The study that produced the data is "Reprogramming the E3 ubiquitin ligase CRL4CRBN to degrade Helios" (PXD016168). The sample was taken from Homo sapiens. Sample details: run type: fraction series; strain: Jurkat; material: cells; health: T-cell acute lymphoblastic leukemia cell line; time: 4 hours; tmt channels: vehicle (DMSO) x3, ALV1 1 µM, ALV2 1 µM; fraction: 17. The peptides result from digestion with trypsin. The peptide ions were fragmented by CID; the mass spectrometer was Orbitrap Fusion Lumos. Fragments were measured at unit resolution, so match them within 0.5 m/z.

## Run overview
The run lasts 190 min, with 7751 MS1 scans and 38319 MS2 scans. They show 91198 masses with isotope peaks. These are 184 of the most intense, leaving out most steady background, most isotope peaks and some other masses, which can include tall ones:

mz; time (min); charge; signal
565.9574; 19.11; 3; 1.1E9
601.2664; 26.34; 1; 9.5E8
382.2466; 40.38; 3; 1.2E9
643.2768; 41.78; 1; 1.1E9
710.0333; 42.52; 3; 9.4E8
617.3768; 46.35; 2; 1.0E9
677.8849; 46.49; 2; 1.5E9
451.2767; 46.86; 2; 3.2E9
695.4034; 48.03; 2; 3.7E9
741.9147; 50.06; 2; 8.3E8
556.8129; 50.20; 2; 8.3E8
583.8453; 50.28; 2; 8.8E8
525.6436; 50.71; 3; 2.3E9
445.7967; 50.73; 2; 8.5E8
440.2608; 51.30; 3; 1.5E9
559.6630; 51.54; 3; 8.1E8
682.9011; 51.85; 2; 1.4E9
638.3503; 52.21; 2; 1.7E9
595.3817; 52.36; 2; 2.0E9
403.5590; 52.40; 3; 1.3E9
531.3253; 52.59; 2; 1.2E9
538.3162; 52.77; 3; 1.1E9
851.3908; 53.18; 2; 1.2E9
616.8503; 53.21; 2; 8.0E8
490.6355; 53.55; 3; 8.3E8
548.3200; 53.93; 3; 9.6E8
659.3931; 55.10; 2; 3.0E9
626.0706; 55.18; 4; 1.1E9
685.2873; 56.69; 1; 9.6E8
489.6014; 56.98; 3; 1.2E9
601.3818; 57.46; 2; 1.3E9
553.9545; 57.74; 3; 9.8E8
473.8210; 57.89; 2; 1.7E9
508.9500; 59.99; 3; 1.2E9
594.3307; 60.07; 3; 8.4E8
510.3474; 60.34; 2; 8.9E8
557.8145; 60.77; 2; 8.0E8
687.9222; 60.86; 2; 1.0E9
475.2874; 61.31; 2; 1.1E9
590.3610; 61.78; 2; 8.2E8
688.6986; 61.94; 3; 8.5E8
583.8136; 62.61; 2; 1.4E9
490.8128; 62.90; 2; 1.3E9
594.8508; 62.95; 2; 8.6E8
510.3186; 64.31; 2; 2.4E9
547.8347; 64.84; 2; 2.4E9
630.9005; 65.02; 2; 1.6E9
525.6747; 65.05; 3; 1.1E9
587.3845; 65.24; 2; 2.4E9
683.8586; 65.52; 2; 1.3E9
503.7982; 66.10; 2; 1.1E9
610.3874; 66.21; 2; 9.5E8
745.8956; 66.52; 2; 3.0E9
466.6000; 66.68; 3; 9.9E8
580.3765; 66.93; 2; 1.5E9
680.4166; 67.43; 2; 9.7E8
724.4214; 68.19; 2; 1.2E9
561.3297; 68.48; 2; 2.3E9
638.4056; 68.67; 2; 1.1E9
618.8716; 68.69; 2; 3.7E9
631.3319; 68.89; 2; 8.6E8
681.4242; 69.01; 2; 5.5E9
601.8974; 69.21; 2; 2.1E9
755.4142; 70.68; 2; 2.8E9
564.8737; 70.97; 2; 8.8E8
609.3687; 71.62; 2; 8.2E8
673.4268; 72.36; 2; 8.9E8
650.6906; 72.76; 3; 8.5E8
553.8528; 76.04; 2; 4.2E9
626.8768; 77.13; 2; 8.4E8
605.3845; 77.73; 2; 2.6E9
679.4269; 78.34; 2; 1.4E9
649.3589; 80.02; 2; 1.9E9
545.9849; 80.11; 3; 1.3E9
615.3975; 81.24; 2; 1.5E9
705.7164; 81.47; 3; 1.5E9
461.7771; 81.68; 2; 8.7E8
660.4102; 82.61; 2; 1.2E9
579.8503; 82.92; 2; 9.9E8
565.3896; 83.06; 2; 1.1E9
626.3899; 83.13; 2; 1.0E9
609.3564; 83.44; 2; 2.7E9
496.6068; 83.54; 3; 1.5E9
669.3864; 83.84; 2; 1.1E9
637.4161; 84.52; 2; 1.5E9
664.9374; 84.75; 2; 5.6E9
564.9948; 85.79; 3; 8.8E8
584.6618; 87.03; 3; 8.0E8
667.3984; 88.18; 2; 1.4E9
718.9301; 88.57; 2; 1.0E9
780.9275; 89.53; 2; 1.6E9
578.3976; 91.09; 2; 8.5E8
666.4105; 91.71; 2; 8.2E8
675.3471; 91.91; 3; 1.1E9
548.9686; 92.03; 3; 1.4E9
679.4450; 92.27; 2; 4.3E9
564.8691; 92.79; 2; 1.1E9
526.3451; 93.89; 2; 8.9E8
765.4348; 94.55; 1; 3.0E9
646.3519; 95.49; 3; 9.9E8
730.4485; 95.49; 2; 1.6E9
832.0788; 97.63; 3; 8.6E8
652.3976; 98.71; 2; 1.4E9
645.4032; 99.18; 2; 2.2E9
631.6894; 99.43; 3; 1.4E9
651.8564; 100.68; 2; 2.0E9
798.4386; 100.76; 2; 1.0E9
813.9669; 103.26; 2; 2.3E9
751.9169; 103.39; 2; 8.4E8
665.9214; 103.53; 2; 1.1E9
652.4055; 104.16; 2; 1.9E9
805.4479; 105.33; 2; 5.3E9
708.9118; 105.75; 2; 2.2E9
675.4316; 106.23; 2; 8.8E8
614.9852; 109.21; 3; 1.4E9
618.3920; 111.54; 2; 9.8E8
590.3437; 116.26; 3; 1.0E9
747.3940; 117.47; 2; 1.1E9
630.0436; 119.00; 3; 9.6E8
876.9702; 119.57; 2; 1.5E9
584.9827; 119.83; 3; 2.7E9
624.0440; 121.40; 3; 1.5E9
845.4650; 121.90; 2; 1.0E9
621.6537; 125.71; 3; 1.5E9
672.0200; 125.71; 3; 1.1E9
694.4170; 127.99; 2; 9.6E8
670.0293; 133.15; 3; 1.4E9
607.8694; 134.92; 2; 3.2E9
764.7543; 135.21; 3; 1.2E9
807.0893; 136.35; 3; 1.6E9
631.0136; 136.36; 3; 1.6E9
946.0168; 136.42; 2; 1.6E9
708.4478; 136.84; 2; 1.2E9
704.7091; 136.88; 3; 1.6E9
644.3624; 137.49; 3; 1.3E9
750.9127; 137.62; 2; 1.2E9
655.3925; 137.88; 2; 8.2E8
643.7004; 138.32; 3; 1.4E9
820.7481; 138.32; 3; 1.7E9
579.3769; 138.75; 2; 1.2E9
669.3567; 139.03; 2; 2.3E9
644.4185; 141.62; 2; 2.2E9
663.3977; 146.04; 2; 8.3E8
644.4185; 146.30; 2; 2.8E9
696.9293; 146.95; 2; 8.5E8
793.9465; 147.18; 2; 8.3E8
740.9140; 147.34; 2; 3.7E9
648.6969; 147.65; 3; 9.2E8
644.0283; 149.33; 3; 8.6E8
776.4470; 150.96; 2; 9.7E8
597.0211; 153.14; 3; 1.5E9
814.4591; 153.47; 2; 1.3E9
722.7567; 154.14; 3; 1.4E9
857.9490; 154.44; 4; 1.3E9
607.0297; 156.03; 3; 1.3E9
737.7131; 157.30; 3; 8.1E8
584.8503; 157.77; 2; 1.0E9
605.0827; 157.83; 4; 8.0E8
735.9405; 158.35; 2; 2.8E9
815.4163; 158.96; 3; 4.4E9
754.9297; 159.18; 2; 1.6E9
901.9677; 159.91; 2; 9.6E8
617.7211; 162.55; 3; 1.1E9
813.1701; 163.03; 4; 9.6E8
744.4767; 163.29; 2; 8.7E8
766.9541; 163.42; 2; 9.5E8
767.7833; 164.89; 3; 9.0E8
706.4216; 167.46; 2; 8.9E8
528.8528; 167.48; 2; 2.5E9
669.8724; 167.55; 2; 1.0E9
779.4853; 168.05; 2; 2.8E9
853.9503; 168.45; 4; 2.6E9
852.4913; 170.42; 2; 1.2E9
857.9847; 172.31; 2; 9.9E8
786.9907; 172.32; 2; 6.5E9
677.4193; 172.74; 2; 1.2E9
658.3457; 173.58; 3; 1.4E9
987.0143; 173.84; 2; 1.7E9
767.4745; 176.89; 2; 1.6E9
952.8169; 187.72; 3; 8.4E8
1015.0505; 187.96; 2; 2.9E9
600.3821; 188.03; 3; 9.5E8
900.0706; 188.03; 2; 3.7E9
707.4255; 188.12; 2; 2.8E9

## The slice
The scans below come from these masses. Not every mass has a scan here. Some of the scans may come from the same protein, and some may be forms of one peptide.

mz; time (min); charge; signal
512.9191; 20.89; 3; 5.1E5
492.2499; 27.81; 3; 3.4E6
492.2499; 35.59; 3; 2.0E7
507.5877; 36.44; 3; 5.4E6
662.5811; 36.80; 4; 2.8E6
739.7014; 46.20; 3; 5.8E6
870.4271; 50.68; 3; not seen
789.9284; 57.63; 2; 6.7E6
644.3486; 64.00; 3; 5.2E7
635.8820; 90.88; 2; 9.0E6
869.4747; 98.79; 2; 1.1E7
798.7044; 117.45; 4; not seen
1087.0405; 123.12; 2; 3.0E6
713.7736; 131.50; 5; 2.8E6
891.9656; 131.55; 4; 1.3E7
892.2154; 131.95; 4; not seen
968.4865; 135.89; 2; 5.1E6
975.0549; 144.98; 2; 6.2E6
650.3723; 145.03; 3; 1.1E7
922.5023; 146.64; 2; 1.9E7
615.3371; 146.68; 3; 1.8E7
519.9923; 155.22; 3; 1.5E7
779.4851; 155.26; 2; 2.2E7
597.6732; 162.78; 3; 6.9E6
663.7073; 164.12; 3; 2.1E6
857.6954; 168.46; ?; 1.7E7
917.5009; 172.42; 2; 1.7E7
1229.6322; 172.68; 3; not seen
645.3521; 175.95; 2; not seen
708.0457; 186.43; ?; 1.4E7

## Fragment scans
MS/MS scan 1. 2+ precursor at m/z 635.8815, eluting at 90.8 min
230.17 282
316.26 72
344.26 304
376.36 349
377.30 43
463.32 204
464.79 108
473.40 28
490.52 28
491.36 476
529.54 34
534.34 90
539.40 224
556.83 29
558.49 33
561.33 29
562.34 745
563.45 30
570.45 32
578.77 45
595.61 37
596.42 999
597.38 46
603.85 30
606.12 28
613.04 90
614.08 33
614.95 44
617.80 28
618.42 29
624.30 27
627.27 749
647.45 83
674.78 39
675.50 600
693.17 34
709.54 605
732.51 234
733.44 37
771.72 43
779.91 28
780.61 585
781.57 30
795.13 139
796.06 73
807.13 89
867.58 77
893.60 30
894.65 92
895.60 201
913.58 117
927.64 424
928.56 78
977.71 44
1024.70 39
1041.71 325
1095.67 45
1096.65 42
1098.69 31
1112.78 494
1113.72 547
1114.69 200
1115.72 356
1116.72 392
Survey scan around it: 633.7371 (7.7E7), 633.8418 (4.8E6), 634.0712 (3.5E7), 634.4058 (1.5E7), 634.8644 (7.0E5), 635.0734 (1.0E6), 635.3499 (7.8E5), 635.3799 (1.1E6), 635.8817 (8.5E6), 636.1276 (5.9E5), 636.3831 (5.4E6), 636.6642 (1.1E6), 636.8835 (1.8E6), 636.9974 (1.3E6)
Call: [+229.1629]-NFALGYK[+229.1629], probability 0.99
From: Non-selective voltage-gated ion channel VDAC3 (VDAC3, Q9Y277)
Identified fragments:
* 316.26 = a1
* 344.26 = b1
* 376.36 = y1
* 377.30 = y1 isotope
* 463.32 = a2
* 473.40 = b2-18
* 491.36 = b2
* 534.34 = a3
* 539.40 = y2
* 562.34 = b3
* 563.45 = b3 isotope
* 596.42 = y3
* 597.38 = y3 isotope
* 627.27 = precursor-18^2+
* 647.45 = a4
* 675.50 = b4
* 709.54 = y4
* 732.51 = b5
* 733.44 = b5 isotope
* 780.61 = y5
* 781.57 = y5 isotope
* 867.58 = a6
* 895.60 = b6
* 927.64 = y6
* 928.56 = y6 isotope

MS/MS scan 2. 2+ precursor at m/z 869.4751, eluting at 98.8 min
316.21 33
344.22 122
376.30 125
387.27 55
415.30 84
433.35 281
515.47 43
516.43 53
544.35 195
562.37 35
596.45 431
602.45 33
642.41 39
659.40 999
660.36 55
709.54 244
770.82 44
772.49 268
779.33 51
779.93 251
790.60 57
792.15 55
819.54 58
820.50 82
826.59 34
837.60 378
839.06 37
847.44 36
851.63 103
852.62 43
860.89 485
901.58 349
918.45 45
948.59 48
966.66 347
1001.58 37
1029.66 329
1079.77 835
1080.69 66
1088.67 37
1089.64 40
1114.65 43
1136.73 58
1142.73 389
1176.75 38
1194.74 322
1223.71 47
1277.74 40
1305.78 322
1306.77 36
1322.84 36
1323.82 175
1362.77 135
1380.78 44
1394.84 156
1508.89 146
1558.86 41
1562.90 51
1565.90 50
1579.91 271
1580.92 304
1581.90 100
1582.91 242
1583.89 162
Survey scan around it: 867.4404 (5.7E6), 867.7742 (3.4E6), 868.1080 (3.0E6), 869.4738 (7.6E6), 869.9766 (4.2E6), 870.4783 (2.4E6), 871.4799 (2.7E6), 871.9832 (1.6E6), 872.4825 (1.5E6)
Call: [+229.1629]-NAEDIEQLYGK[+229.1629], probability 0.99
From: tRNA-splicing endonuclease subunit Sen2 (TSEN2, Q8NCE0)
Identified fragments:
* 316.21 = a1
* 344.22 = b1
* 376.30 = y1
* 387.27 = a2
* 415.30 = b2
* 433.35 = y2
* 516.43 = a3
* 544.35 = b3
* 596.45 = y3
* 642.41 = b4-17
* 659.40 = b4
* 660.36 = b4 isotope
* 709.54 = y4
* 772.49 = b5
* 819.54 = y5-18
* 820.50 = y5-17
* 837.60 = y5
* 860.89 = precursor-18^2+
* 901.58 = b6
* 948.59 = y6-18
* 966.66 = y6
* 1001.58 = a7
* 1029.66 = b7
* 1079.77 = y7
* 1080.69 = y7 isotope
* 1114.65 = a8
* 1142.73 = b8
* 1176.75 = y8-18
* 1194.74 = y8
* 1277.74 = a9
* 1305.78 = b9
* 1323.82 = y9
* 1362.77 = b10
* 1394.84 = y10

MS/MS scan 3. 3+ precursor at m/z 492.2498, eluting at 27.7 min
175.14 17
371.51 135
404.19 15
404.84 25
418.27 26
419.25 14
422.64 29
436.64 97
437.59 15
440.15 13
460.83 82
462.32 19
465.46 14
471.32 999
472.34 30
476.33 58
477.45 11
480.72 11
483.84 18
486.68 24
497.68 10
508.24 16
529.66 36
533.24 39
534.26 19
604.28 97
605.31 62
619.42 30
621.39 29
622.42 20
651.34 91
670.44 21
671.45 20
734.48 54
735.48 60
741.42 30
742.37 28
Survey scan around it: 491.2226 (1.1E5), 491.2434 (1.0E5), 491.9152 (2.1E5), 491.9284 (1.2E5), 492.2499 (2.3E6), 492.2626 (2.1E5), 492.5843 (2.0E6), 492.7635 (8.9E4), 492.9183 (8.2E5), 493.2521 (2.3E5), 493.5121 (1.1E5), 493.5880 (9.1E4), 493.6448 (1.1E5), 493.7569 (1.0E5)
Call: [+229.1629]-MM[+15.9949]LIHADQDR, probability 0.50; else [+229.1629]-M[+15.9949]MLIHADQDR, probability 0.50
The doubt is over which residue is modified.
From: Coatomer subunit beta (COPB1, P53618)
Identified fragments (best match):
* 371.51 = y6^2+
* 418.27 = y3
* 436.64 = b5^2+
* 471.32 = b6^2+
* 533.24 = y4
* 604.28 = y5
* 621.39 = b3
* 734.48 = b4
* 741.42 = y6

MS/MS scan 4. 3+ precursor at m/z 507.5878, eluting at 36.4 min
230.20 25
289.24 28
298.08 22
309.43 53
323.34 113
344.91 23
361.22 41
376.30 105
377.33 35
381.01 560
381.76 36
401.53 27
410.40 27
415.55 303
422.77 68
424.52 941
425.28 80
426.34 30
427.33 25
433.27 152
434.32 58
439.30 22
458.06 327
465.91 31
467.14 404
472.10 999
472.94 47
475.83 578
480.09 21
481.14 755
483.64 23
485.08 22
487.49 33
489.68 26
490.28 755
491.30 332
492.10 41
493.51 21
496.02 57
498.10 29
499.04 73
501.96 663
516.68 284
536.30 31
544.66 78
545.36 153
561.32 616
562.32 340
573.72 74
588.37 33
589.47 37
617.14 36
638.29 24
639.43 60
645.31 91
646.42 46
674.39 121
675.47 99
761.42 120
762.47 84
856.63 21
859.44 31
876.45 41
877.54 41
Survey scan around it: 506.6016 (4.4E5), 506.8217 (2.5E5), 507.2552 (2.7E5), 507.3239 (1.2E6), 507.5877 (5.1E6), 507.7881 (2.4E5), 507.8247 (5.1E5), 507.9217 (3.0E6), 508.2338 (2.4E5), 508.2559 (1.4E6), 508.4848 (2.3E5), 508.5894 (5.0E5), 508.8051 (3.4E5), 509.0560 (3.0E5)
Call: [+229.1629]-MFHDSLAGGSGGR, probability 0.99
From: Integrator complex subunit 5 (INTS5, Q6P9B9)
Identified fragments:
* 289.24 = y3
* 323.34 = b3^2+
* 361.22 = b1
* 376.30 = y4
* 377.33 = y4 isotope
* 381.01 = b4^2+ or y9^2+
* 424.52 = b5^2+
* 433.27 = y5
* 434.32 = y5 isotope
* 481.14 = b6^2+
* 490.28 = y6
* 491.30 = y6 isotope
* 501.96 = precursor-18^3+
* 516.68 = b7^2+
* 561.32 = y7
* 645.31 = b3 or b11^2+
* 674.39 = y8
* 761.42 = y9
* 876.45 = y10

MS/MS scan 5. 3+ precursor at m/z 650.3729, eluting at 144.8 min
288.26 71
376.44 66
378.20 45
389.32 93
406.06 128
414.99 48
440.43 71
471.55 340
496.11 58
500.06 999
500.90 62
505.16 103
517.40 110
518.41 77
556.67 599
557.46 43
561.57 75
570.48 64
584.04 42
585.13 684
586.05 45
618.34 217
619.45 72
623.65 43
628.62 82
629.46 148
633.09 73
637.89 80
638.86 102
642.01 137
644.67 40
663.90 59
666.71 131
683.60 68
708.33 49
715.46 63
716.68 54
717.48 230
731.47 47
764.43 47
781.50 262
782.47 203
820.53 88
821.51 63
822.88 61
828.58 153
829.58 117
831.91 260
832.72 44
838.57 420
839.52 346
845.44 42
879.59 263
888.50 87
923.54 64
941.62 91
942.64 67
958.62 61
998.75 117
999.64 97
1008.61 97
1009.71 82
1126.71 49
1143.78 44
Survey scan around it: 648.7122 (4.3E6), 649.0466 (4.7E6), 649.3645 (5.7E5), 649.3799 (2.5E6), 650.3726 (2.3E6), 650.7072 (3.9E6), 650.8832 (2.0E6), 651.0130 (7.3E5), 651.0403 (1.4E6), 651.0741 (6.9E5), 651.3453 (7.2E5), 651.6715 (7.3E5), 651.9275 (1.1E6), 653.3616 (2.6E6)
Call: [+229.1629]-VNNASLIGLGYTQTLR, probability 0.99
From: Non-selective voltage-gated ion channel VDAC3 (VDAC3, Q9Y277)
Identified fragments:
* 288.26 = y2
* 389.32 = y3
* 471.55 = b7^2+
* 500.06 = b8^2+
* 505.16 = y9^2+
* 517.40 = y4
* 556.67 = b9^2+
* 561.57 = y10^2+
* 585.13 = b10^2+
* 618.34 = y5
* 619.45 = y5 isotope
* 666.71 = b11^2+
* 715.46 = b5
* 764.43 = y6-17
* 781.50 = y6
* 820.53 = y7-18
* 828.58 = b6
* 831.91 = b14^2+
* 838.57 = y7
* 923.54 = b7-18
* 941.62 = b7
* 942.64 = b7 isotope
* 998.75 = b8
* 1008.61 = y9

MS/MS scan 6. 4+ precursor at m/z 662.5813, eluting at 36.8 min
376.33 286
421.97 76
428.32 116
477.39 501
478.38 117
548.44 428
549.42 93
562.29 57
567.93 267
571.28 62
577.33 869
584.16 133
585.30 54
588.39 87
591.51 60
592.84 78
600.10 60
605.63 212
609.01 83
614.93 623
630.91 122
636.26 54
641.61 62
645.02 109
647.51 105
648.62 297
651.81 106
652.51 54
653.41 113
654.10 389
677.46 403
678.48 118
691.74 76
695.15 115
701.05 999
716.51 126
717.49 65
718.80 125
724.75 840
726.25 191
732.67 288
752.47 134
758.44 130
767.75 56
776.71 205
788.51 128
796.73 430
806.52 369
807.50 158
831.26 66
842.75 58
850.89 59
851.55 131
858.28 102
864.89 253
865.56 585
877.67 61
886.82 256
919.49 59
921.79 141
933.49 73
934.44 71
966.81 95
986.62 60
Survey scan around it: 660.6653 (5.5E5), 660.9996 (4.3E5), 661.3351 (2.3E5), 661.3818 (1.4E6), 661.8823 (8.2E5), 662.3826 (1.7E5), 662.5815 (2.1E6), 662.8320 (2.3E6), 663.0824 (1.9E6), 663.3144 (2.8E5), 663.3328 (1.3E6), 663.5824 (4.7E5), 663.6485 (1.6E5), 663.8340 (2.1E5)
Call: [+229.1629]-VVC[+57.0215]QC[+57.0215]GYTHEQHLEEATK[+229.1629], probability 0.99
From: Transient receptor potential cation channel subfamily M member 2 (TRPM2, O94759)
Identified fragments:
* 376.33 = y1
* 428.32 = b2
* 477.39 = y2
* 478.38 = y2 isotope
* 548.44 = y3
* 549.42 = y3 isotope
* 577.33 = b12^3+
* 588.39 = b3
* 592.84 = y8^2+
* 614.93 = b13^3+
* 645.02 = y14^3+
* 677.46 = y4
* 678.48 = y4 isotope
* 701.05 = b15^3+
* 716.51 = b4
* 717.49 = b4 isotope
* 724.75 = b16^3+
* 726.25 = y10^2+
* 732.67 = b10^2+
* 776.71 = y11^2+
* 788.51 = y5-18
* 796.73 = b11^2+
* 806.52 = y5
* 807.50 = y5 isotope
* 858.28 = y12^2+
* 864.89 = b12^2+
* 886.82 = y13^2+
* 919.49 = y6
* 921.79 = b13^2+
* 933.49 = b6
* 966.81 = y14^2+

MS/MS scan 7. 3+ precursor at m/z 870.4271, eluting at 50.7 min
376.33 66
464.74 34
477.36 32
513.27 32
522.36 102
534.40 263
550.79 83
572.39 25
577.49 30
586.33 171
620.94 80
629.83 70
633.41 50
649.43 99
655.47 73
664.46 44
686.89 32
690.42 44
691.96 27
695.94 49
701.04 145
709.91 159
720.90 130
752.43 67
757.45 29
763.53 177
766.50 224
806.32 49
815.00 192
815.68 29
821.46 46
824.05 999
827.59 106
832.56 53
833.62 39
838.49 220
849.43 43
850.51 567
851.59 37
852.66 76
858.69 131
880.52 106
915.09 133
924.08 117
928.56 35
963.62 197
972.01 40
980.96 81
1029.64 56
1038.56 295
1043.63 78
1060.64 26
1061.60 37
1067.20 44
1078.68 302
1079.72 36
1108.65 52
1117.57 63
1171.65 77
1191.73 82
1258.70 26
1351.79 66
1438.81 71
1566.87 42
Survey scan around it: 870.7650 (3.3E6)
Call: [+229.1629]-QFQGHTDGASC[+57.0215]IDISNDGTK[+229.1629], probability 0.98
From: Transducin-like enhancer protein 1 (TLE1, Q04724) (or a close relative)
Identified fragments:
* 376.33 = y1
* 522.36 = b7^2+
* 534.40 = y3
* 550.79 = b8^2+
* 586.33 = b9^2+
* 620.94 = b10-18^2+
* 629.83 = b10^2+
* 633.41 = b3
* 649.43 = y4
* 690.42 = b4
* 701.04 = b11-18^2+
* 709.91 = b11^2+
* 757.45 = b12-18^2+
* 763.53 = y5
* 766.50 = b12^2+
* 815.00 = b13-18^2+
* 824.05 = b13^2+
* 827.59 = b5
* 850.51 = y6
* 851.59 = y6 isotope
* 880.52 = b14^2+
* 915.09 = b15-18^2+
* 924.08 = b15^2+
* 928.56 = b6
* 963.62 = y7
* 972.01 = b16-18^2+
* 980.96 = b16^2+
* 1029.64 = b17-18^2+
* 1038.56 = b17^2+
* 1043.63 = b7
* 1060.64 = y8-18
* 1061.60 = y8-17
* 1067.20 = b18^2+
* 1078.68 = y8
* 1079.72 = y8 isotope
* 1108.65 = b19-18^2+
* 1171.65 = b9
* 1191.73 = y9
* 1258.70 = b10
* 1351.79 = y10
* 1438.81 = y11
* 1566.87 = y13

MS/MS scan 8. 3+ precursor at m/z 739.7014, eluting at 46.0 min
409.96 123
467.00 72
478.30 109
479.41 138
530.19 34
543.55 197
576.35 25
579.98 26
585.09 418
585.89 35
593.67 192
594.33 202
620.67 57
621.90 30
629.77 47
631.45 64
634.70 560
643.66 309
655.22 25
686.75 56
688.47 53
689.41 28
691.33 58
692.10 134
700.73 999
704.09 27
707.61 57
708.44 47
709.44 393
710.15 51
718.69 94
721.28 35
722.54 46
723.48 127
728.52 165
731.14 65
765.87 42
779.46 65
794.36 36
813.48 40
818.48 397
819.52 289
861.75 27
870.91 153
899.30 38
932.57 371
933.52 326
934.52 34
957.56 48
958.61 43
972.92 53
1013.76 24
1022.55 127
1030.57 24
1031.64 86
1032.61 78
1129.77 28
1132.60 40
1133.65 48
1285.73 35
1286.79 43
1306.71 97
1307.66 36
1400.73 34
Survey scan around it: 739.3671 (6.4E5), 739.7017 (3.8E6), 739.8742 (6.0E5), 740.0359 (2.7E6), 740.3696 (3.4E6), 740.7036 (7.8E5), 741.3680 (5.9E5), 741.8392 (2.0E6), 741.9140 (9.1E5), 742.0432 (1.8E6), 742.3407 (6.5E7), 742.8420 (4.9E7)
Call: [+229.1629]-HYTGPGDQTVNPQN[+0.9840]GFVR, probability 0.75; else [+229.1629]-HYTGPGDQTVNPQ[+0.9840]NGFVR, probability 0.20
The doubt is over which residue is modified.
From: Probable ATP-dependent RNA helicase DDX20 (DDX20, Q9UHI6)
Identified fragments (best match):
* 409.96 = y7^2+
* 478.30 = y4
* 479.41 = b7^2+
* 543.55 = b8^2+
* 576.35 = y5-17
* 585.09 = b9-18^2+
* 593.67 = b9^2+
* 631.45 = b3
* 634.70 = b10-18^2+
* 643.66 = b10^2+
* 700.73 = b11^2+
* 818.48 = y7
* 870.91 = b14^2+
* 932.57 = y8
* 957.56 = b7
* 1031.64 = y9
* 1132.60 = y10
* 1285.73 = b10

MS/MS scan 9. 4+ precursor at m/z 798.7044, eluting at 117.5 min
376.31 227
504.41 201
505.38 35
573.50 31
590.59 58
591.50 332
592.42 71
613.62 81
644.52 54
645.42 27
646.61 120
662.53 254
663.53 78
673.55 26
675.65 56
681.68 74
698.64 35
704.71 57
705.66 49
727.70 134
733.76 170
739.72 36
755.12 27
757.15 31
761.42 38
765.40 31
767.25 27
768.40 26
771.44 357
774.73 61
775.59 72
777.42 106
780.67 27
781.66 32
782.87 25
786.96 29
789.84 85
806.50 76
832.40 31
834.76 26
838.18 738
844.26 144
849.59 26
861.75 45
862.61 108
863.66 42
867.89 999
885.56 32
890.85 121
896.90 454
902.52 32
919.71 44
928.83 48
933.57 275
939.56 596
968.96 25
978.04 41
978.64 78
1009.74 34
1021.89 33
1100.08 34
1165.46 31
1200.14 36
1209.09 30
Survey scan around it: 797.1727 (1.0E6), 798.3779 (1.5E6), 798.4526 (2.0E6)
Call: [+229.1629]-K[+229.1629]LHLGSSLDSSNASVSSSLSLASQK[+229.1629] selected as M+1, probability 0.98
From: Calcium/calmodulin-dependent protein kinase type 1D (CAMK1D, Q8IU85)
Identified fragments:
* 376.31 = y1
* 504.41 = y2
* 505.38 = y2 isotope
* 573.50 = y3-18
* 591.50 = y3
* 592.42 = y3 isotope
* 644.52 = y4-18
* 662.53 = y4
* 663.53 = y4 isotope
* 775.59 = y5
* 777.42 = b19^3+
* 844.26 = b21^3+
* 849.59 = b12^2+
* 862.61 = y6
* 863.66 = y6 isotope
* 867.89 = b22^3+
* 896.90 = b23^3+
* 939.56 = b24^3+

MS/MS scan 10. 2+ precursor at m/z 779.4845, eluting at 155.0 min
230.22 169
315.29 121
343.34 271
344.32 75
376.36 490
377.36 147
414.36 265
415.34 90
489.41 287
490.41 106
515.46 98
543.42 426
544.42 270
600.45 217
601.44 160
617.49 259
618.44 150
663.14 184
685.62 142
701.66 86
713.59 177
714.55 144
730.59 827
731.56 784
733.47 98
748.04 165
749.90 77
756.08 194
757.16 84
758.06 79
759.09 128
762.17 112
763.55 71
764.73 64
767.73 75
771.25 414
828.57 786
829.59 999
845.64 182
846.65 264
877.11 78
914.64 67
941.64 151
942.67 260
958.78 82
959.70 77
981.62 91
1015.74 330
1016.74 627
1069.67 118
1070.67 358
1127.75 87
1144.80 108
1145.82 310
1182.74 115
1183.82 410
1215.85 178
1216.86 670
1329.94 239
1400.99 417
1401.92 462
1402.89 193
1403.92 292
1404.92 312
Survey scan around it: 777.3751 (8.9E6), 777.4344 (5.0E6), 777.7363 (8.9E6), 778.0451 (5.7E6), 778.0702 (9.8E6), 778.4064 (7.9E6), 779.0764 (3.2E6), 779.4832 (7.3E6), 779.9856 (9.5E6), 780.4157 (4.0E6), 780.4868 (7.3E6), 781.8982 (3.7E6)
Call: [+229.1629]-LAEGLDIQLK[+229.1629], probability 0.99
From: Lysine-specific histone demethylase 2 (KDM1B, Q8NB78)
Identified fragments:
* 315.29 = a1
* 343.34 = b1
* 376.36 = y1
* 377.36 = y1 isotope
* 414.36 = b2
* 415.34 = b2 isotope
* 489.41 = y2
* 490.41 = y2 isotope
* 515.46 = a3
* 543.42 = b3
* 600.45 = b4
* 617.49 = y3
* 713.59 = b5 or y4-17
* 730.59 = y4
* 828.57 = b6
* 845.64 = y5
* 941.64 = b7
* 958.78 = y6
* 1015.74 = y7
* 1069.67 = b8
* 1127.75 = y8-17
* 1144.80 = y8
* 1182.74 = b9
* 1215.85 = y9

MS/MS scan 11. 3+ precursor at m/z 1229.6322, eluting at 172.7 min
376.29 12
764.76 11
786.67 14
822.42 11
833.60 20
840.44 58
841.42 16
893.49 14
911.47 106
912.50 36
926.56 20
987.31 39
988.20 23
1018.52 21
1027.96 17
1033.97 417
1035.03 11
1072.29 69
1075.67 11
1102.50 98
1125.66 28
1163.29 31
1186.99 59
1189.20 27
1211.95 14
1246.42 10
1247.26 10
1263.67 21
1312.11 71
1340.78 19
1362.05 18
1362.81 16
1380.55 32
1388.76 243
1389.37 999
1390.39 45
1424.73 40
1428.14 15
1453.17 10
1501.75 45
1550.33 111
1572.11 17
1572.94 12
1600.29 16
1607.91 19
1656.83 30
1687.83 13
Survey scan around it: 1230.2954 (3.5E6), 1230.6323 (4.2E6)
Call: [+42.0106]-SALC[+57.0215]DPPGAPGPPGPAPATHGPAPLSAQELSQEIK[+229.1629], probability 0.90
From: Integrator complex subunit 5 (INTS5, Q6P9B9)
Identified fragments:
* 833.60 = y5
* 840.44 = b8
* 841.42 = b8 isotope
* 911.47 = b9
* 912.50 = b9 isotope
* 1018.52 = y17^2+
* 1033.97 = y30^3+
* 1072.29 = y31^3+
* 1102.50 = y19^2+
* 1125.66 = y32^3+
* 1163.29 = y33^3+
* 1263.67 = y23^2+
* 1312.11 = y24^2+
* 1388.76 = y26^2+
* 1424.73 = y27^2+
* 1501.75 = y29^2+

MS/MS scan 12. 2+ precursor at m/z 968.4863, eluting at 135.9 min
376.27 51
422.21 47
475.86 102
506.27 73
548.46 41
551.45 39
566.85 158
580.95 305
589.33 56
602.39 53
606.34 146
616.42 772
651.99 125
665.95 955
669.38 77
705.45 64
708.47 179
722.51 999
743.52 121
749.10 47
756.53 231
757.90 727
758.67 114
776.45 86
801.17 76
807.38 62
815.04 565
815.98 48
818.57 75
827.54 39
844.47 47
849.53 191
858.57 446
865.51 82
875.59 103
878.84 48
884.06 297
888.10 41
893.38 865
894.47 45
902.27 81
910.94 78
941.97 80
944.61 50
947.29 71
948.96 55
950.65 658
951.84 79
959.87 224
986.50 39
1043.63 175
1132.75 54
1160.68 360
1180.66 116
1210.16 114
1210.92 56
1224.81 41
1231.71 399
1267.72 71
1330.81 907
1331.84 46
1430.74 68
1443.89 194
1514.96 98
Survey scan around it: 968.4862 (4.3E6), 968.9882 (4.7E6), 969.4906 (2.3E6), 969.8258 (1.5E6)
Call: [+229.1629]-FEYSHGPIAVLANSSD, probability 0.99
From: Cyclin-dependent kinase 13 (CDK13, Q14004)
Identified fragments:
* 422.21 = y4
* 506.27 = b2
* 580.95 = b8^2+
* 589.33 = y6-17
* 606.34 = y6
* 616.42 = b9^2+
* 665.95 = b10^2+
* 669.38 = b3
* 705.45 = y7
* 722.51 = b11^2+
* 756.53 = b4
* 757.90 = b12^2+
* 776.45 = y8
* 815.04 = b13^2+
* 858.57 = b14^2+
* 865.51 = a5
* 875.59 = b5-18
* 893.38 = b5
* 894.47 = b5 isotope
* 902.27 = b15^2+
* 950.65 = b6
* 951.84 = b6 isotope
* 959.87 = precursor-18^2+
* 986.50 = y10
* 1043.63 = y11
* 1132.75 = a8
* 1160.68 = b8
* 1180.66 = y12
* 1231.71 = b9
* 1267.72 = y13
* 1330.81 = b10
* 1331.84 = b10 isotope
* 1430.74 = y14
* 1443.89 = b11
* 1514.96 = b12

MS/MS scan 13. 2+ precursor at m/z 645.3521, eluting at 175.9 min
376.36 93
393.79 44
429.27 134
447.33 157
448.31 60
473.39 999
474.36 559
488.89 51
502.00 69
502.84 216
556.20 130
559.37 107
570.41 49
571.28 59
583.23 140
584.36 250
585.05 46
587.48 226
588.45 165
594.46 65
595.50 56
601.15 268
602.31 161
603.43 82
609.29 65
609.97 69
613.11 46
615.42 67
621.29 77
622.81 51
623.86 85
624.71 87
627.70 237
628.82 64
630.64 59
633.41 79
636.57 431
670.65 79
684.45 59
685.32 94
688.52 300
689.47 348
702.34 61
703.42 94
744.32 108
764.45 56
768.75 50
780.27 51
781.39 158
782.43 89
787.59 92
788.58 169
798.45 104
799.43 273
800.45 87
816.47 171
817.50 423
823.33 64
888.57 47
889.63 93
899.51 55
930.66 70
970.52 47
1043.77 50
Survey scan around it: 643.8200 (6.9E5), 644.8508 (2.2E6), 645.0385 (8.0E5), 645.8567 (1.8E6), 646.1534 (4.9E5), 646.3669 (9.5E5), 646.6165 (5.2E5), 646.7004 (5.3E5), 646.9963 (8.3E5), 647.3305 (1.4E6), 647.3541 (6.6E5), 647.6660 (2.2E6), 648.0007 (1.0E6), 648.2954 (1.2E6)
Call: unassigned

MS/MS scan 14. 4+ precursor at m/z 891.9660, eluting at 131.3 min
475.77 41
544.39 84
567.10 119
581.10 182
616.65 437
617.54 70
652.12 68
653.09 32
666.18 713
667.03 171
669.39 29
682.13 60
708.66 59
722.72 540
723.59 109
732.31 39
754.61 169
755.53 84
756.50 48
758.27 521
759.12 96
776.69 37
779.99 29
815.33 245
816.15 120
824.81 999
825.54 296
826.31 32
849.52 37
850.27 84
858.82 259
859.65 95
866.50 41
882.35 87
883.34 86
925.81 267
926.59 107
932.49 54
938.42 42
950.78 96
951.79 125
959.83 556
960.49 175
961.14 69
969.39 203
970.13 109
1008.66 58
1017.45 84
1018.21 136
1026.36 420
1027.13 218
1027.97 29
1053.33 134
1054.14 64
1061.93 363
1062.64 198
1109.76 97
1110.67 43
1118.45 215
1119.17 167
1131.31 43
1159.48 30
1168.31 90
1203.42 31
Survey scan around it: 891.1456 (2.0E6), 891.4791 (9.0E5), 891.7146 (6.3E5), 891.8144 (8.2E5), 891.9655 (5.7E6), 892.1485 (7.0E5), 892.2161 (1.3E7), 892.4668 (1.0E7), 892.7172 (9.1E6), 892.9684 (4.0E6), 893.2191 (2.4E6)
Relative to scan 12, this peptide measures about 1628.88 Da heavier. Shared peaks include that scan's b3, b8^2+, b9^2+, b10^2+, b11^2+ and b12^2+.
Call: [+229.1629]-FEYSHGPIAVLANSSDPSTGPESTHPLPAK[+229.1629], probability 0.99
From: Cyclin-dependent kinase 13 (CDK13, Q14004)
Identified fragments:
* 475.77 = b6^2+
* 544.39 = y3
* 581.10 = b8^2+
* 616.65 = b9^2+
* 666.18 = b10^2+
* 669.39 = b3
* 682.13 = y11^2+
* 722.72 = b11^2+
* 754.61 = y5
* 755.53 = y5 isotope
* 758.27 = b12^2+
* 824.81 = y14^2+
* 882.35 = y15^2+
* 925.81 = y16^2+
* 932.49 = b6-18
* 959.83 = b16^2+
* 969.39 = y17^2+
* 1026.36 = y18^2+
* 1061.93 = y19^2+
* 1062.64 = y8-17
* 1118.45 = y20^2+
* 1203.42 = y22^2+

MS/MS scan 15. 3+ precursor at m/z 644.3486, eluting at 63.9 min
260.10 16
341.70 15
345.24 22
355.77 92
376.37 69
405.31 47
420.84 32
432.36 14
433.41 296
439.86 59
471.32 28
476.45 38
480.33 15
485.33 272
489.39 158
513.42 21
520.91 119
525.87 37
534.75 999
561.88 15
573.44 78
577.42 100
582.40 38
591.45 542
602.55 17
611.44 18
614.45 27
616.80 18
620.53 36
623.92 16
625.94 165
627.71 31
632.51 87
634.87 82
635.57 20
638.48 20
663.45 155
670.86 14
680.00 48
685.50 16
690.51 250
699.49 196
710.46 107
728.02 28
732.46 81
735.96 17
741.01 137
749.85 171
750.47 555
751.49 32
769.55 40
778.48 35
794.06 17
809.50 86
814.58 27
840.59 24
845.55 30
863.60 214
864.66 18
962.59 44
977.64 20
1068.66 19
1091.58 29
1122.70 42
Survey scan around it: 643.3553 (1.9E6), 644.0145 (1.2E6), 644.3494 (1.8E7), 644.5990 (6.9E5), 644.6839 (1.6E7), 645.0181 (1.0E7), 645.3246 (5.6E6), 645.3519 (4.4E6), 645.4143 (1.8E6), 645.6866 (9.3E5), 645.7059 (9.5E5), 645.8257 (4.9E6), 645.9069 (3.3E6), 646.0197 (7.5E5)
Call: [+229.1629]-DLN[+0.9840]HVC[+57.0215]VISETGK[+229.1629], probability 0.98
From: Hypoxanthine-guanine phosphoribosyltransferase (HPRT1, P00492)
Identified fragments:
* 345.24 = b1
* 355.77 = b4^2+
* 376.37 = y1
* 405.31 = b5^2+
* 433.41 = y2
* 476.45 = b6-18^2+
* 485.33 = b6^2+
* 525.87 = b7-18^2+
* 534.75 = b7^2+
* 573.44 = b3
* 582.40 = b8-18^2+
* 591.45 = b8^2+
* 625.94 = b9-18^2+
* 634.87 = b9^2+
* 638.48 = precursor-18^3+
* 663.45 = y4
* 680.00 = y10^2+
* 690.51 = b10-18^2+
* 699.49 = b10^2+
* 710.46 = b4
* 732.46 = y5-18
* 741.01 = b11-18^2+
* 749.85 = b11^2+
* 750.47 = y5
* 751.49 = y5 isotope
* 769.55 = b12-18^2+
* 778.48 = b12^2+
* 809.50 = b5
* 845.55 = y6-18
* 863.60 = y6
* 864.66 = y6 isotope
* 962.59 = y7
* 1068.66 = b7
* 1122.70 = y8

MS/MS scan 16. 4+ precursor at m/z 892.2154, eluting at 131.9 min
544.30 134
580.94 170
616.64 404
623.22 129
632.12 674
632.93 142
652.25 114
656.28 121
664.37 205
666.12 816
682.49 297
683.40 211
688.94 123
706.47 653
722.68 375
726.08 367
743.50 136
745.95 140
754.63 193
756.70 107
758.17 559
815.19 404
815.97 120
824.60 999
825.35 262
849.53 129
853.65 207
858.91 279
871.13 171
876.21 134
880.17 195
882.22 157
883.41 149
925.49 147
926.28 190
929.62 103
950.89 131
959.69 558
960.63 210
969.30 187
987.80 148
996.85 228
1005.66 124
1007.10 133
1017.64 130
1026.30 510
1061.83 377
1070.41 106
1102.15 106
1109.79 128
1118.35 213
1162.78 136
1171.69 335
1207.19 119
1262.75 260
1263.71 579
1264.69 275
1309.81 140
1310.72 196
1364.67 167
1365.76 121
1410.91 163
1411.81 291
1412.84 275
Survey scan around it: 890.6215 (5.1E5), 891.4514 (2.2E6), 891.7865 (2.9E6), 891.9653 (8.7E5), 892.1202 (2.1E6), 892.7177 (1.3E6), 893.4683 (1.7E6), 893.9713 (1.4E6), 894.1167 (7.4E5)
Call: [+229.1629]-FEYSHGPIAVLANSSDPSTGPESTHPLPAK[+229.1629] selected as M+1, probability 0.85
From: Cyclin-dependent kinase 13 (CDK13, Q14004)
Identified fragments:
* 544.30 = y3
* 580.94 = b8^2+
* 616.64 = b9^2+
* 666.12 = b10^2+
* 722.68 = b11^2+
* 745.95 = y20^3+
* 754.63 = y5
* 758.17 = b12^2+
* 815.19 = b13^2+
* 824.60 = y14^2+
* 882.22 = y15^2+
* 925.49 = y16^2+
* 959.69 = b16^2+
* 969.30 = y17^2+
* 1026.30 = y18^2+
* 1061.83 = y19^2+
* 1102.15 = b19^2+
* 1118.35 = y20^2+

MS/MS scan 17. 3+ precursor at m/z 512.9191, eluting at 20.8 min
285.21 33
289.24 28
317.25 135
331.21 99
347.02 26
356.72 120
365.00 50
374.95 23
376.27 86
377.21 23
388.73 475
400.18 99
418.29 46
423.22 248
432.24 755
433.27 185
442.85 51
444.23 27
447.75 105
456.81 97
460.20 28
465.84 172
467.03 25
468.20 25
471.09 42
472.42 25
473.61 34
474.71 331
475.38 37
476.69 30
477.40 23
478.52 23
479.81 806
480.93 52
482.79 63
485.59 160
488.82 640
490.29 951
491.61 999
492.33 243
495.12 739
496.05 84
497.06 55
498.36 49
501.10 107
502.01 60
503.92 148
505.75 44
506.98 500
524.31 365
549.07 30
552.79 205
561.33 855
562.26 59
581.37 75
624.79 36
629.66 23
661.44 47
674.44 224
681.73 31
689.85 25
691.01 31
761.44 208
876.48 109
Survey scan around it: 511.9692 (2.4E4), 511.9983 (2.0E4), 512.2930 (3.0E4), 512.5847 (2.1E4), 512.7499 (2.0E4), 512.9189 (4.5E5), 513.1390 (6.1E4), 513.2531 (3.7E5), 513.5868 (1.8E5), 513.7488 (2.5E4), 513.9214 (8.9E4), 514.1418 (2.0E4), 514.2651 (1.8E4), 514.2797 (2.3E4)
Against scan 4, the neutral mass is about 15.99 Da heavier. The peaks in common include that scan's y3, y4, y5, y6, y7, y8, y9 and y10. Moved by the same mass, divided by the ion's charge: that scan's b3^2+ to 331.21, b5^2+ to 432.24, b6^2+ to 488.82.
Call: [+229.1629]-M[+15.9949]FHDSLAGGSGGR, probability 0.99
From: Integrator complex subunit 5 (INTS5, Q6P9B9)
Identified fragments:
* 289.24 = y3
* 331.21 = b3^2+
* 376.27 = y4
* 388.73 = b4^2+
* 432.24 = b5^2+
* 433.27 = y5
* 479.81 = b6-18^2+
* 488.82 = b6^2+
* 490.29 = y6
* 506.98 = precursor-18^3+
* 524.31 = b2 or b7^2+
* 552.79 = b8^2+
* 561.33 = y7
* 562.26 = y7 isotope
* 661.44 = b3
* 674.44 = y8
* 761.44 = y9
* 876.48 = y10

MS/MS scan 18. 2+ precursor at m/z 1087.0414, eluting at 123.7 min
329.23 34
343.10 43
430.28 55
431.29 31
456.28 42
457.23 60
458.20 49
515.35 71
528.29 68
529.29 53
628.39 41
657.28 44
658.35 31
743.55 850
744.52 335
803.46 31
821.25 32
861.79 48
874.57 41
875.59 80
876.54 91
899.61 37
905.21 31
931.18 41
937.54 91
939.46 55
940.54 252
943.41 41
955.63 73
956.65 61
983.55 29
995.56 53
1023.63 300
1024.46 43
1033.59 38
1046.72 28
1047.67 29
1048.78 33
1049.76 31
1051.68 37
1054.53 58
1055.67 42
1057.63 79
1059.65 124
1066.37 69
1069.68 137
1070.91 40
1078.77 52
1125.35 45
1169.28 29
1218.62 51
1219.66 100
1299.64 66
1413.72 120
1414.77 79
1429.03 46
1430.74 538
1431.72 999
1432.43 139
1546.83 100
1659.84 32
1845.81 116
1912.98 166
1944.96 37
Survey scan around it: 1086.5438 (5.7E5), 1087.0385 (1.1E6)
Call: [+229.1629]-VWLDPN[+0.9840]ETNEIANANSR, probability 0.65; else [+229.1629]-VWLDPNETN[+0.9840]EIANANSR, probability 0.10
The doubt is over which residue is modified.
From: Large ribosomal subunit protein eL19 (RPL19, P84098), if the peptide is right
Identified fragments (best match):
* 329.23 = b1
* 430.28 = y4-17
* 515.35 = b2
* 628.39 = b3
* 743.55 = b4
* 744.52 = b4 isotope
* 874.57 = y8
* 937.54 = b6-18
* 955.63 = b6
* 1218.62 = y11
* 1299.64 = b9
* 1413.72 = y13-17
* 1414.77 = y13-17 isotope
* 1430.74 = y13

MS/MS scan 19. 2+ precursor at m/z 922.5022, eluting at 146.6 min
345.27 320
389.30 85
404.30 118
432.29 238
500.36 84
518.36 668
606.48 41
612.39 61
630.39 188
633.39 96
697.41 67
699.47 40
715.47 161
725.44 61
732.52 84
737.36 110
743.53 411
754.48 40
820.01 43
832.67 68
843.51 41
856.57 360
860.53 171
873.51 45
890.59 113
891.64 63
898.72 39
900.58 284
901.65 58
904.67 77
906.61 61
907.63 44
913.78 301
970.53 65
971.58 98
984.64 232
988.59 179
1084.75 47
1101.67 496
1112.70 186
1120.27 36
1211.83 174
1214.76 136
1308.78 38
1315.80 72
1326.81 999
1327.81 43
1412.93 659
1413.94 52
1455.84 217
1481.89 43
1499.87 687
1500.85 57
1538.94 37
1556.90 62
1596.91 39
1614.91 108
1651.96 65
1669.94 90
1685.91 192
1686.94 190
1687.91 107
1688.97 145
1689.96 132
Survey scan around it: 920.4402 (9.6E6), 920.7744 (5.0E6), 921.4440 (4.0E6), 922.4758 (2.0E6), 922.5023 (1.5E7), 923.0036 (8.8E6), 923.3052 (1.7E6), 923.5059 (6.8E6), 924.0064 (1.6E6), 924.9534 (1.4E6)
Call: [+229.1629]-DSPTILQQVDETLR, probability 0.99
From: Protein OSCP1 (OSCP1, Q8WVF1)
Identified fragments:
* 345.27 = b1
* 389.30 = y3
* 404.30 = a2
* 432.29 = b2
* 500.36 = y4-18
* 518.36 = y4
* 612.39 = b4-18
* 630.39 = b4
* 633.39 = y5
* 715.47 = a5 or y6-17
* 725.44 = b5-18
* 732.52 = y6
* 743.53 = b5
* 843.51 = y7-17
* 856.57 = b6
* 860.53 = y7
* 913.78 = precursor-18^2+
* 970.53 = y8-18
* 971.58 = y8-17
* 984.64 = b7
* 988.59 = y8
* 1101.67 = y9
* 1112.70 = b8
* 1211.83 = b9
* 1214.76 = y10
* 1308.78 = b10-18
* 1315.80 = y11
* 1326.81 = b10
* 1327.81 = b10 isotope
* 1412.93 = y12
* 1413.94 = y12 isotope
* 1455.84 = b11
* 1481.89 = y13-18
* 1499.87 = y13
* 1500.85 = y13 isotope
* 1538.94 = b12-18
* 1556.90 = b12
* 1651.96 = b13-18
* 1669.94 = b13

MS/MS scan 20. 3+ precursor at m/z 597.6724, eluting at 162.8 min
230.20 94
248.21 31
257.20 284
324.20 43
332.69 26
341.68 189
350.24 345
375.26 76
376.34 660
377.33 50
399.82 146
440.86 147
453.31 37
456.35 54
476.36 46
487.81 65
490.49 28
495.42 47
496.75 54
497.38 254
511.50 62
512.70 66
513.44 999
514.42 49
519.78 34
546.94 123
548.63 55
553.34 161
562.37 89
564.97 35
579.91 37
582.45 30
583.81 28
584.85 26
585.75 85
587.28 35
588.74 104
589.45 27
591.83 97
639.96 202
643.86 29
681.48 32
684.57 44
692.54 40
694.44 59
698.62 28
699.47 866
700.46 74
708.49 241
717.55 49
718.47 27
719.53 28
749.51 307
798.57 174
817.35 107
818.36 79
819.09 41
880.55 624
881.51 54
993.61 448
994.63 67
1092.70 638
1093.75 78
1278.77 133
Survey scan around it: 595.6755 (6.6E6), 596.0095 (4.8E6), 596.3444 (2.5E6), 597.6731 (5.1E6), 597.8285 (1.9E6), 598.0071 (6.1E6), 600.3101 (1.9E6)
Call: [+229.1629]-SFEVGMLVWHK[+229.1629], probability 0.99
From: PWWP domain-containing DNA repair factor 3A (PWWP3A, Q2TAK8)
Identified fragments:
* 257.20 = y2^2+
* 350.24 = y3^2+
* 375.26 = b5^2+
* 376.34 = y1
* 377.33 = y1 isotope
* 399.82 = y4^2+
* 440.86 = b6^2+
* 456.35 = y5^2+
* 495.42 = y2-18
* 497.38 = b7^2+
* 513.44 = y2
* 514.42 = y2 isotope
* 546.94 = b8^2+
* 591.83 = precursor-18^3+
* 639.96 = b9^2+
* 681.48 = y3-18
* 692.54 = b4
* 699.47 = y3
* 700.46 = y3 isotope
* 708.49 = b10^2+
* 749.51 = b5
* 798.57 = y4
* 880.55 = b6
* 881.51 = b6 isotope
* 993.61 = b7
* 994.63 = b7 isotope
* 1092.70 = b8
* 1093.75 = b8 isotope
* 1278.77 = b9

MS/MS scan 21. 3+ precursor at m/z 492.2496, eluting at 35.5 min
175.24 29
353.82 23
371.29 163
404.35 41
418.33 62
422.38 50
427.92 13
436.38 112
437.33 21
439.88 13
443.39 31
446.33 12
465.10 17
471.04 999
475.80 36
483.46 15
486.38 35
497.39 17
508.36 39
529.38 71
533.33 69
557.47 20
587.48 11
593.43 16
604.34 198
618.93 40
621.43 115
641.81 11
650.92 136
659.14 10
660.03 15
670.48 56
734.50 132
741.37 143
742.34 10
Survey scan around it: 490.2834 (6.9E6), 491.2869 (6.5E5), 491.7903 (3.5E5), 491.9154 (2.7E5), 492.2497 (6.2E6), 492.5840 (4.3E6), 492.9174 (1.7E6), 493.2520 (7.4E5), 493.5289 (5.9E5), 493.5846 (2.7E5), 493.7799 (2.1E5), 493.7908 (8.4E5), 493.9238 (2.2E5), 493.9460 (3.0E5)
Call: [+229.1629]-MM[+15.9949]LIHADQDR, probability 0.70; else [+229.1629]-M[+15.9949]MLIHADQDR, probability 0.30
The doubt is over which residue is modified.
From: Coatomer subunit beta (COPB1, P53618)
Identified fragments (best match):
* 175.24 = y1
* 371.29 = y6^2+
* 418.33 = y3
* 436.38 = b5^2+
* 486.38 = precursor-18^3+
* 508.36 = b2
* 529.38 = b7^2+
* 533.33 = y4
* 604.34 = y5
* 621.43 = b3
* 650.92 = b9^2+
* 734.50 = b4
* 741.37 = y6
* 742.34 = y6 isotope

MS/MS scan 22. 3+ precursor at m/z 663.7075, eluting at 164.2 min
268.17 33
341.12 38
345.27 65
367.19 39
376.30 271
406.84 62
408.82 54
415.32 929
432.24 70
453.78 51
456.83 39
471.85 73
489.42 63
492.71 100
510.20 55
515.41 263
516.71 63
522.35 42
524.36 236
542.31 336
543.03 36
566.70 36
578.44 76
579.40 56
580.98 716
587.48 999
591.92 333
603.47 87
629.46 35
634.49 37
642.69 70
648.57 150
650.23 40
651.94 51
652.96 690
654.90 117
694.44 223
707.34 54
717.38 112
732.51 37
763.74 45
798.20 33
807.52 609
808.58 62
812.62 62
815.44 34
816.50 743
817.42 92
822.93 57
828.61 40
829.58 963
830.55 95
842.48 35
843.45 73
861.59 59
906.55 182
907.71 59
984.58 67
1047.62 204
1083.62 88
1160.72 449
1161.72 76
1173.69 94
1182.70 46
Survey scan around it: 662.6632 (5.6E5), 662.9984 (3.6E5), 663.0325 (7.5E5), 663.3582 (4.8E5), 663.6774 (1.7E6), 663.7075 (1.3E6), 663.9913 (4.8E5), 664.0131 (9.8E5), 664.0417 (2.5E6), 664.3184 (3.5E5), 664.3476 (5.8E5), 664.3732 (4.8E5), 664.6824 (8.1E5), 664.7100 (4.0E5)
Call: [+229.1629]-QESLSSWIPENIK[+229.1629], probability 0.99
From: Transient receptor potential cation channel subfamily M member 2 (TRPM2, O94759)
Identified fragments:
* 376.30 = y1
* 415.32 = y5^2+
* 471.85 = y6^2+
* 489.42 = y2
* 515.41 = b7-18^2+
* 524.36 = b7^2+
* 580.98 = b8^2+
* 603.47 = y3
* 629.46 = b9^2+
* 651.94 = y9^2+
* 732.51 = y4
* 807.52 = b12^2+
* 812.62 = y5-17
* 816.50 = y12^2+
* 829.58 = y5
* 830.55 = y5 isotope
* 861.59 = b6
* 1047.62 = b7
* 1160.72 = b8
* 1161.72 = b8 isotope

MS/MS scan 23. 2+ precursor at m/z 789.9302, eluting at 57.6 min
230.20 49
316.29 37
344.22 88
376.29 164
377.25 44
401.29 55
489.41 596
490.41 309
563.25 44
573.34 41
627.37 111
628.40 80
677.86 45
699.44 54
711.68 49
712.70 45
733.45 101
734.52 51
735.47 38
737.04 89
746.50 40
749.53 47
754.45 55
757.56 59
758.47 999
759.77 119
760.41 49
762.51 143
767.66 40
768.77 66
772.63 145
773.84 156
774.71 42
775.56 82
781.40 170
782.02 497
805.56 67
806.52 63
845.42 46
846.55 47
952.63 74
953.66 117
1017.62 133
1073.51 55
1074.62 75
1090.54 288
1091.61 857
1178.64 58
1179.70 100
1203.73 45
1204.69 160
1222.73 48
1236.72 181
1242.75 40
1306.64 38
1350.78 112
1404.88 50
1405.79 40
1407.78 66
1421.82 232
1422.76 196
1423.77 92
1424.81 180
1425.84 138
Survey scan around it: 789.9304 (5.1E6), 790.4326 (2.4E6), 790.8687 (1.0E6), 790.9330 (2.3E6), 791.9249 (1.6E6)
Call: [+229.1629]-NGPEFSNDIK[+229.1629], probability 0.99
From: Transducin-like enhancer protein 1 (TLE1, Q04724)
Identified fragments:
* 316.29 = a1
* 344.22 = b1
* 376.29 = y1
* 377.25 = y1 isotope
* 401.29 = b2
* 489.41 = y2
* 627.37 = b4
* 746.50 = a5
* 757.56 = b5-17
* 805.56 = y5
* 952.63 = y6
* 1073.51 = b8-17
* 1090.54 = b8
* 1178.64 = y8
* 1203.73 = b9

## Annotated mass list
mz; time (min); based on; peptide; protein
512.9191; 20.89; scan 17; [+229.1629]-M[+15.9949]FHDSLAGGSGGR; INTS5
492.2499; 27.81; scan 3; [+229.1629]-MM[+15.9949]LIHADQDR (site uncertain); COPB1
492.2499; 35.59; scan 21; [+229.1629]-MM[+15.9949]LIHADQDR (site uncertain); COPB1
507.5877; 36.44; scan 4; [+229.1629]-MFHDSLAGGSGGR; INTS5
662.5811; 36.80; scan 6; [+229.1629]-VVC[+57.0215]QC[+57.0215]GYTHEQHLEEATK[+229.1629]; TRPM2
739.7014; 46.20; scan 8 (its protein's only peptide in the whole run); [+229.1629]-HYTGPGDQTVNPQN[+0.9840]GFVR (site uncertain); DDX20 (rests on one peptide)
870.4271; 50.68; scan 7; [+229.1629]-QFQGHTDGASC[+57.0215]IDISNDGTK[+229.1629]; TLE1 (or a close relative)
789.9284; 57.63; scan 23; [+229.1629]-NGPEFSNDIK[+229.1629]; TLE1
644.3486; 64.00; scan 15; [+229.1629]-DLN[+0.9840]HVC[+57.0215]VISETGK[+229.1629]; HPRT1
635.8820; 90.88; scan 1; [+229.1629]-NFALGYK[+229.1629]; VDAC3
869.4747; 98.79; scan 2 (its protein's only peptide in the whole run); [+229.1629]-NAEDIEQLYGK[+229.1629]; TSEN2 (rests on one peptide)
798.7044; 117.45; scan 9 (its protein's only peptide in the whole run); [+229.1629]-K[+229.1629]LHLGSSLDSSNASVSSSLSLASQK[+229.1629] selected as M+1; CAMK1D (rests on one peptide)
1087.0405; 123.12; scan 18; [+229.1629]-VWLDPN[+0.9840]ETNEIANANSR (uncertain); RPL19, if the peptide is right
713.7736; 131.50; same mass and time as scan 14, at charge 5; [+229.1629]-FEYSHGPIAVLANSSDPSTGPESTHPLPAK[+229.1629]; CDK13
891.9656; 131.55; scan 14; [+229.1629]-FEYSHGPIAVLANSSDPSTGPESTHPLPAK[+229.1629]; CDK13
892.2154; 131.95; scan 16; [+229.1629]-FEYSHGPIAVLANSSDPSTGPESTHPLPAK[+229.1629] selected as M+1; CDK13
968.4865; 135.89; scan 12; [+229.1629]-FEYSHGPIAVLANSSD; CDK13
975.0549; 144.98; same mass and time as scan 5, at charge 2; [+229.1629]-VNNASLIGLGYTQTLR; VDAC3
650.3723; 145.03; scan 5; [+229.1629]-VNNASLIGLGYTQTLR; VDAC3
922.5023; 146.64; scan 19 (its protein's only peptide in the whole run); [+229.1629]-DSPTILQQVDETLR; OSCP1 (rests on one peptide)
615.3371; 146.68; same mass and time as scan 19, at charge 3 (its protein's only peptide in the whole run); [+229.1629]-DSPTILQQVDETLR; OSCP1 (rests on one peptide)
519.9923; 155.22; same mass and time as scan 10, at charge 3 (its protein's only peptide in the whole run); [+229.1629]-LAEGLDIQLK[+229.1629]; KDM1B (rests on one peptide)
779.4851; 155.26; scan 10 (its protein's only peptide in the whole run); [+229.1629]-LAEGLDIQLK[+229.1629]; KDM1B (rests on one peptide)
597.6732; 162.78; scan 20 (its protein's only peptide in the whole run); [+229.1629]-SFEVGMLVWHK[+229.1629]; PWWP3A (rests on one peptide)
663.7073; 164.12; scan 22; [+229.1629]-QESLSSWIPENIK[+229.1629]; TRPM2
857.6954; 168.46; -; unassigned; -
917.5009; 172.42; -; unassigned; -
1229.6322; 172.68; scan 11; [+42.0106]-SALC[+57.0215]DPPGAPGPPGPAPATHGPAPLSAQELSQEIK[+229.1629]; INTS5
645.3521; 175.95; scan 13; unassigned; -
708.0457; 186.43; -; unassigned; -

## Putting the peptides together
- Scans 1 and 5: 2 peptides of Non-selective voltage-gated ion channel VDAC3 (VDAC3, Q9Y277). These scans cover residues 168-174 and 237-252 of its 283 residues.
- Scans 4, 11 and 17: 2 peptides of Integrator complex subunit 5 (INTS5, Q6P9B9). These scans cover residues 2-36 and 316-328 of its 1019 residues.
- Scans 6 and 22: 2 peptides of Transient receptor potential cation channel subfamily M member 2 (TRPM2, O94759). These scans cover residues 56-68 and 87-104 of its 1503 residues.
- Scans 7 and 23: 2 peptides of Transducin-like enhancer protein 1 (TLE1, Q04724). These scans cover residues 216-225 and 611-630 of its 770 residues. 1 of the peptides could also come from a close relative.
- Scans 12, 14 and 16: 2 peptides of Cyclin-dependent kinase 13 (CDK13, Q14004). These scans cover residues 1427-1456 of its 1512 residues.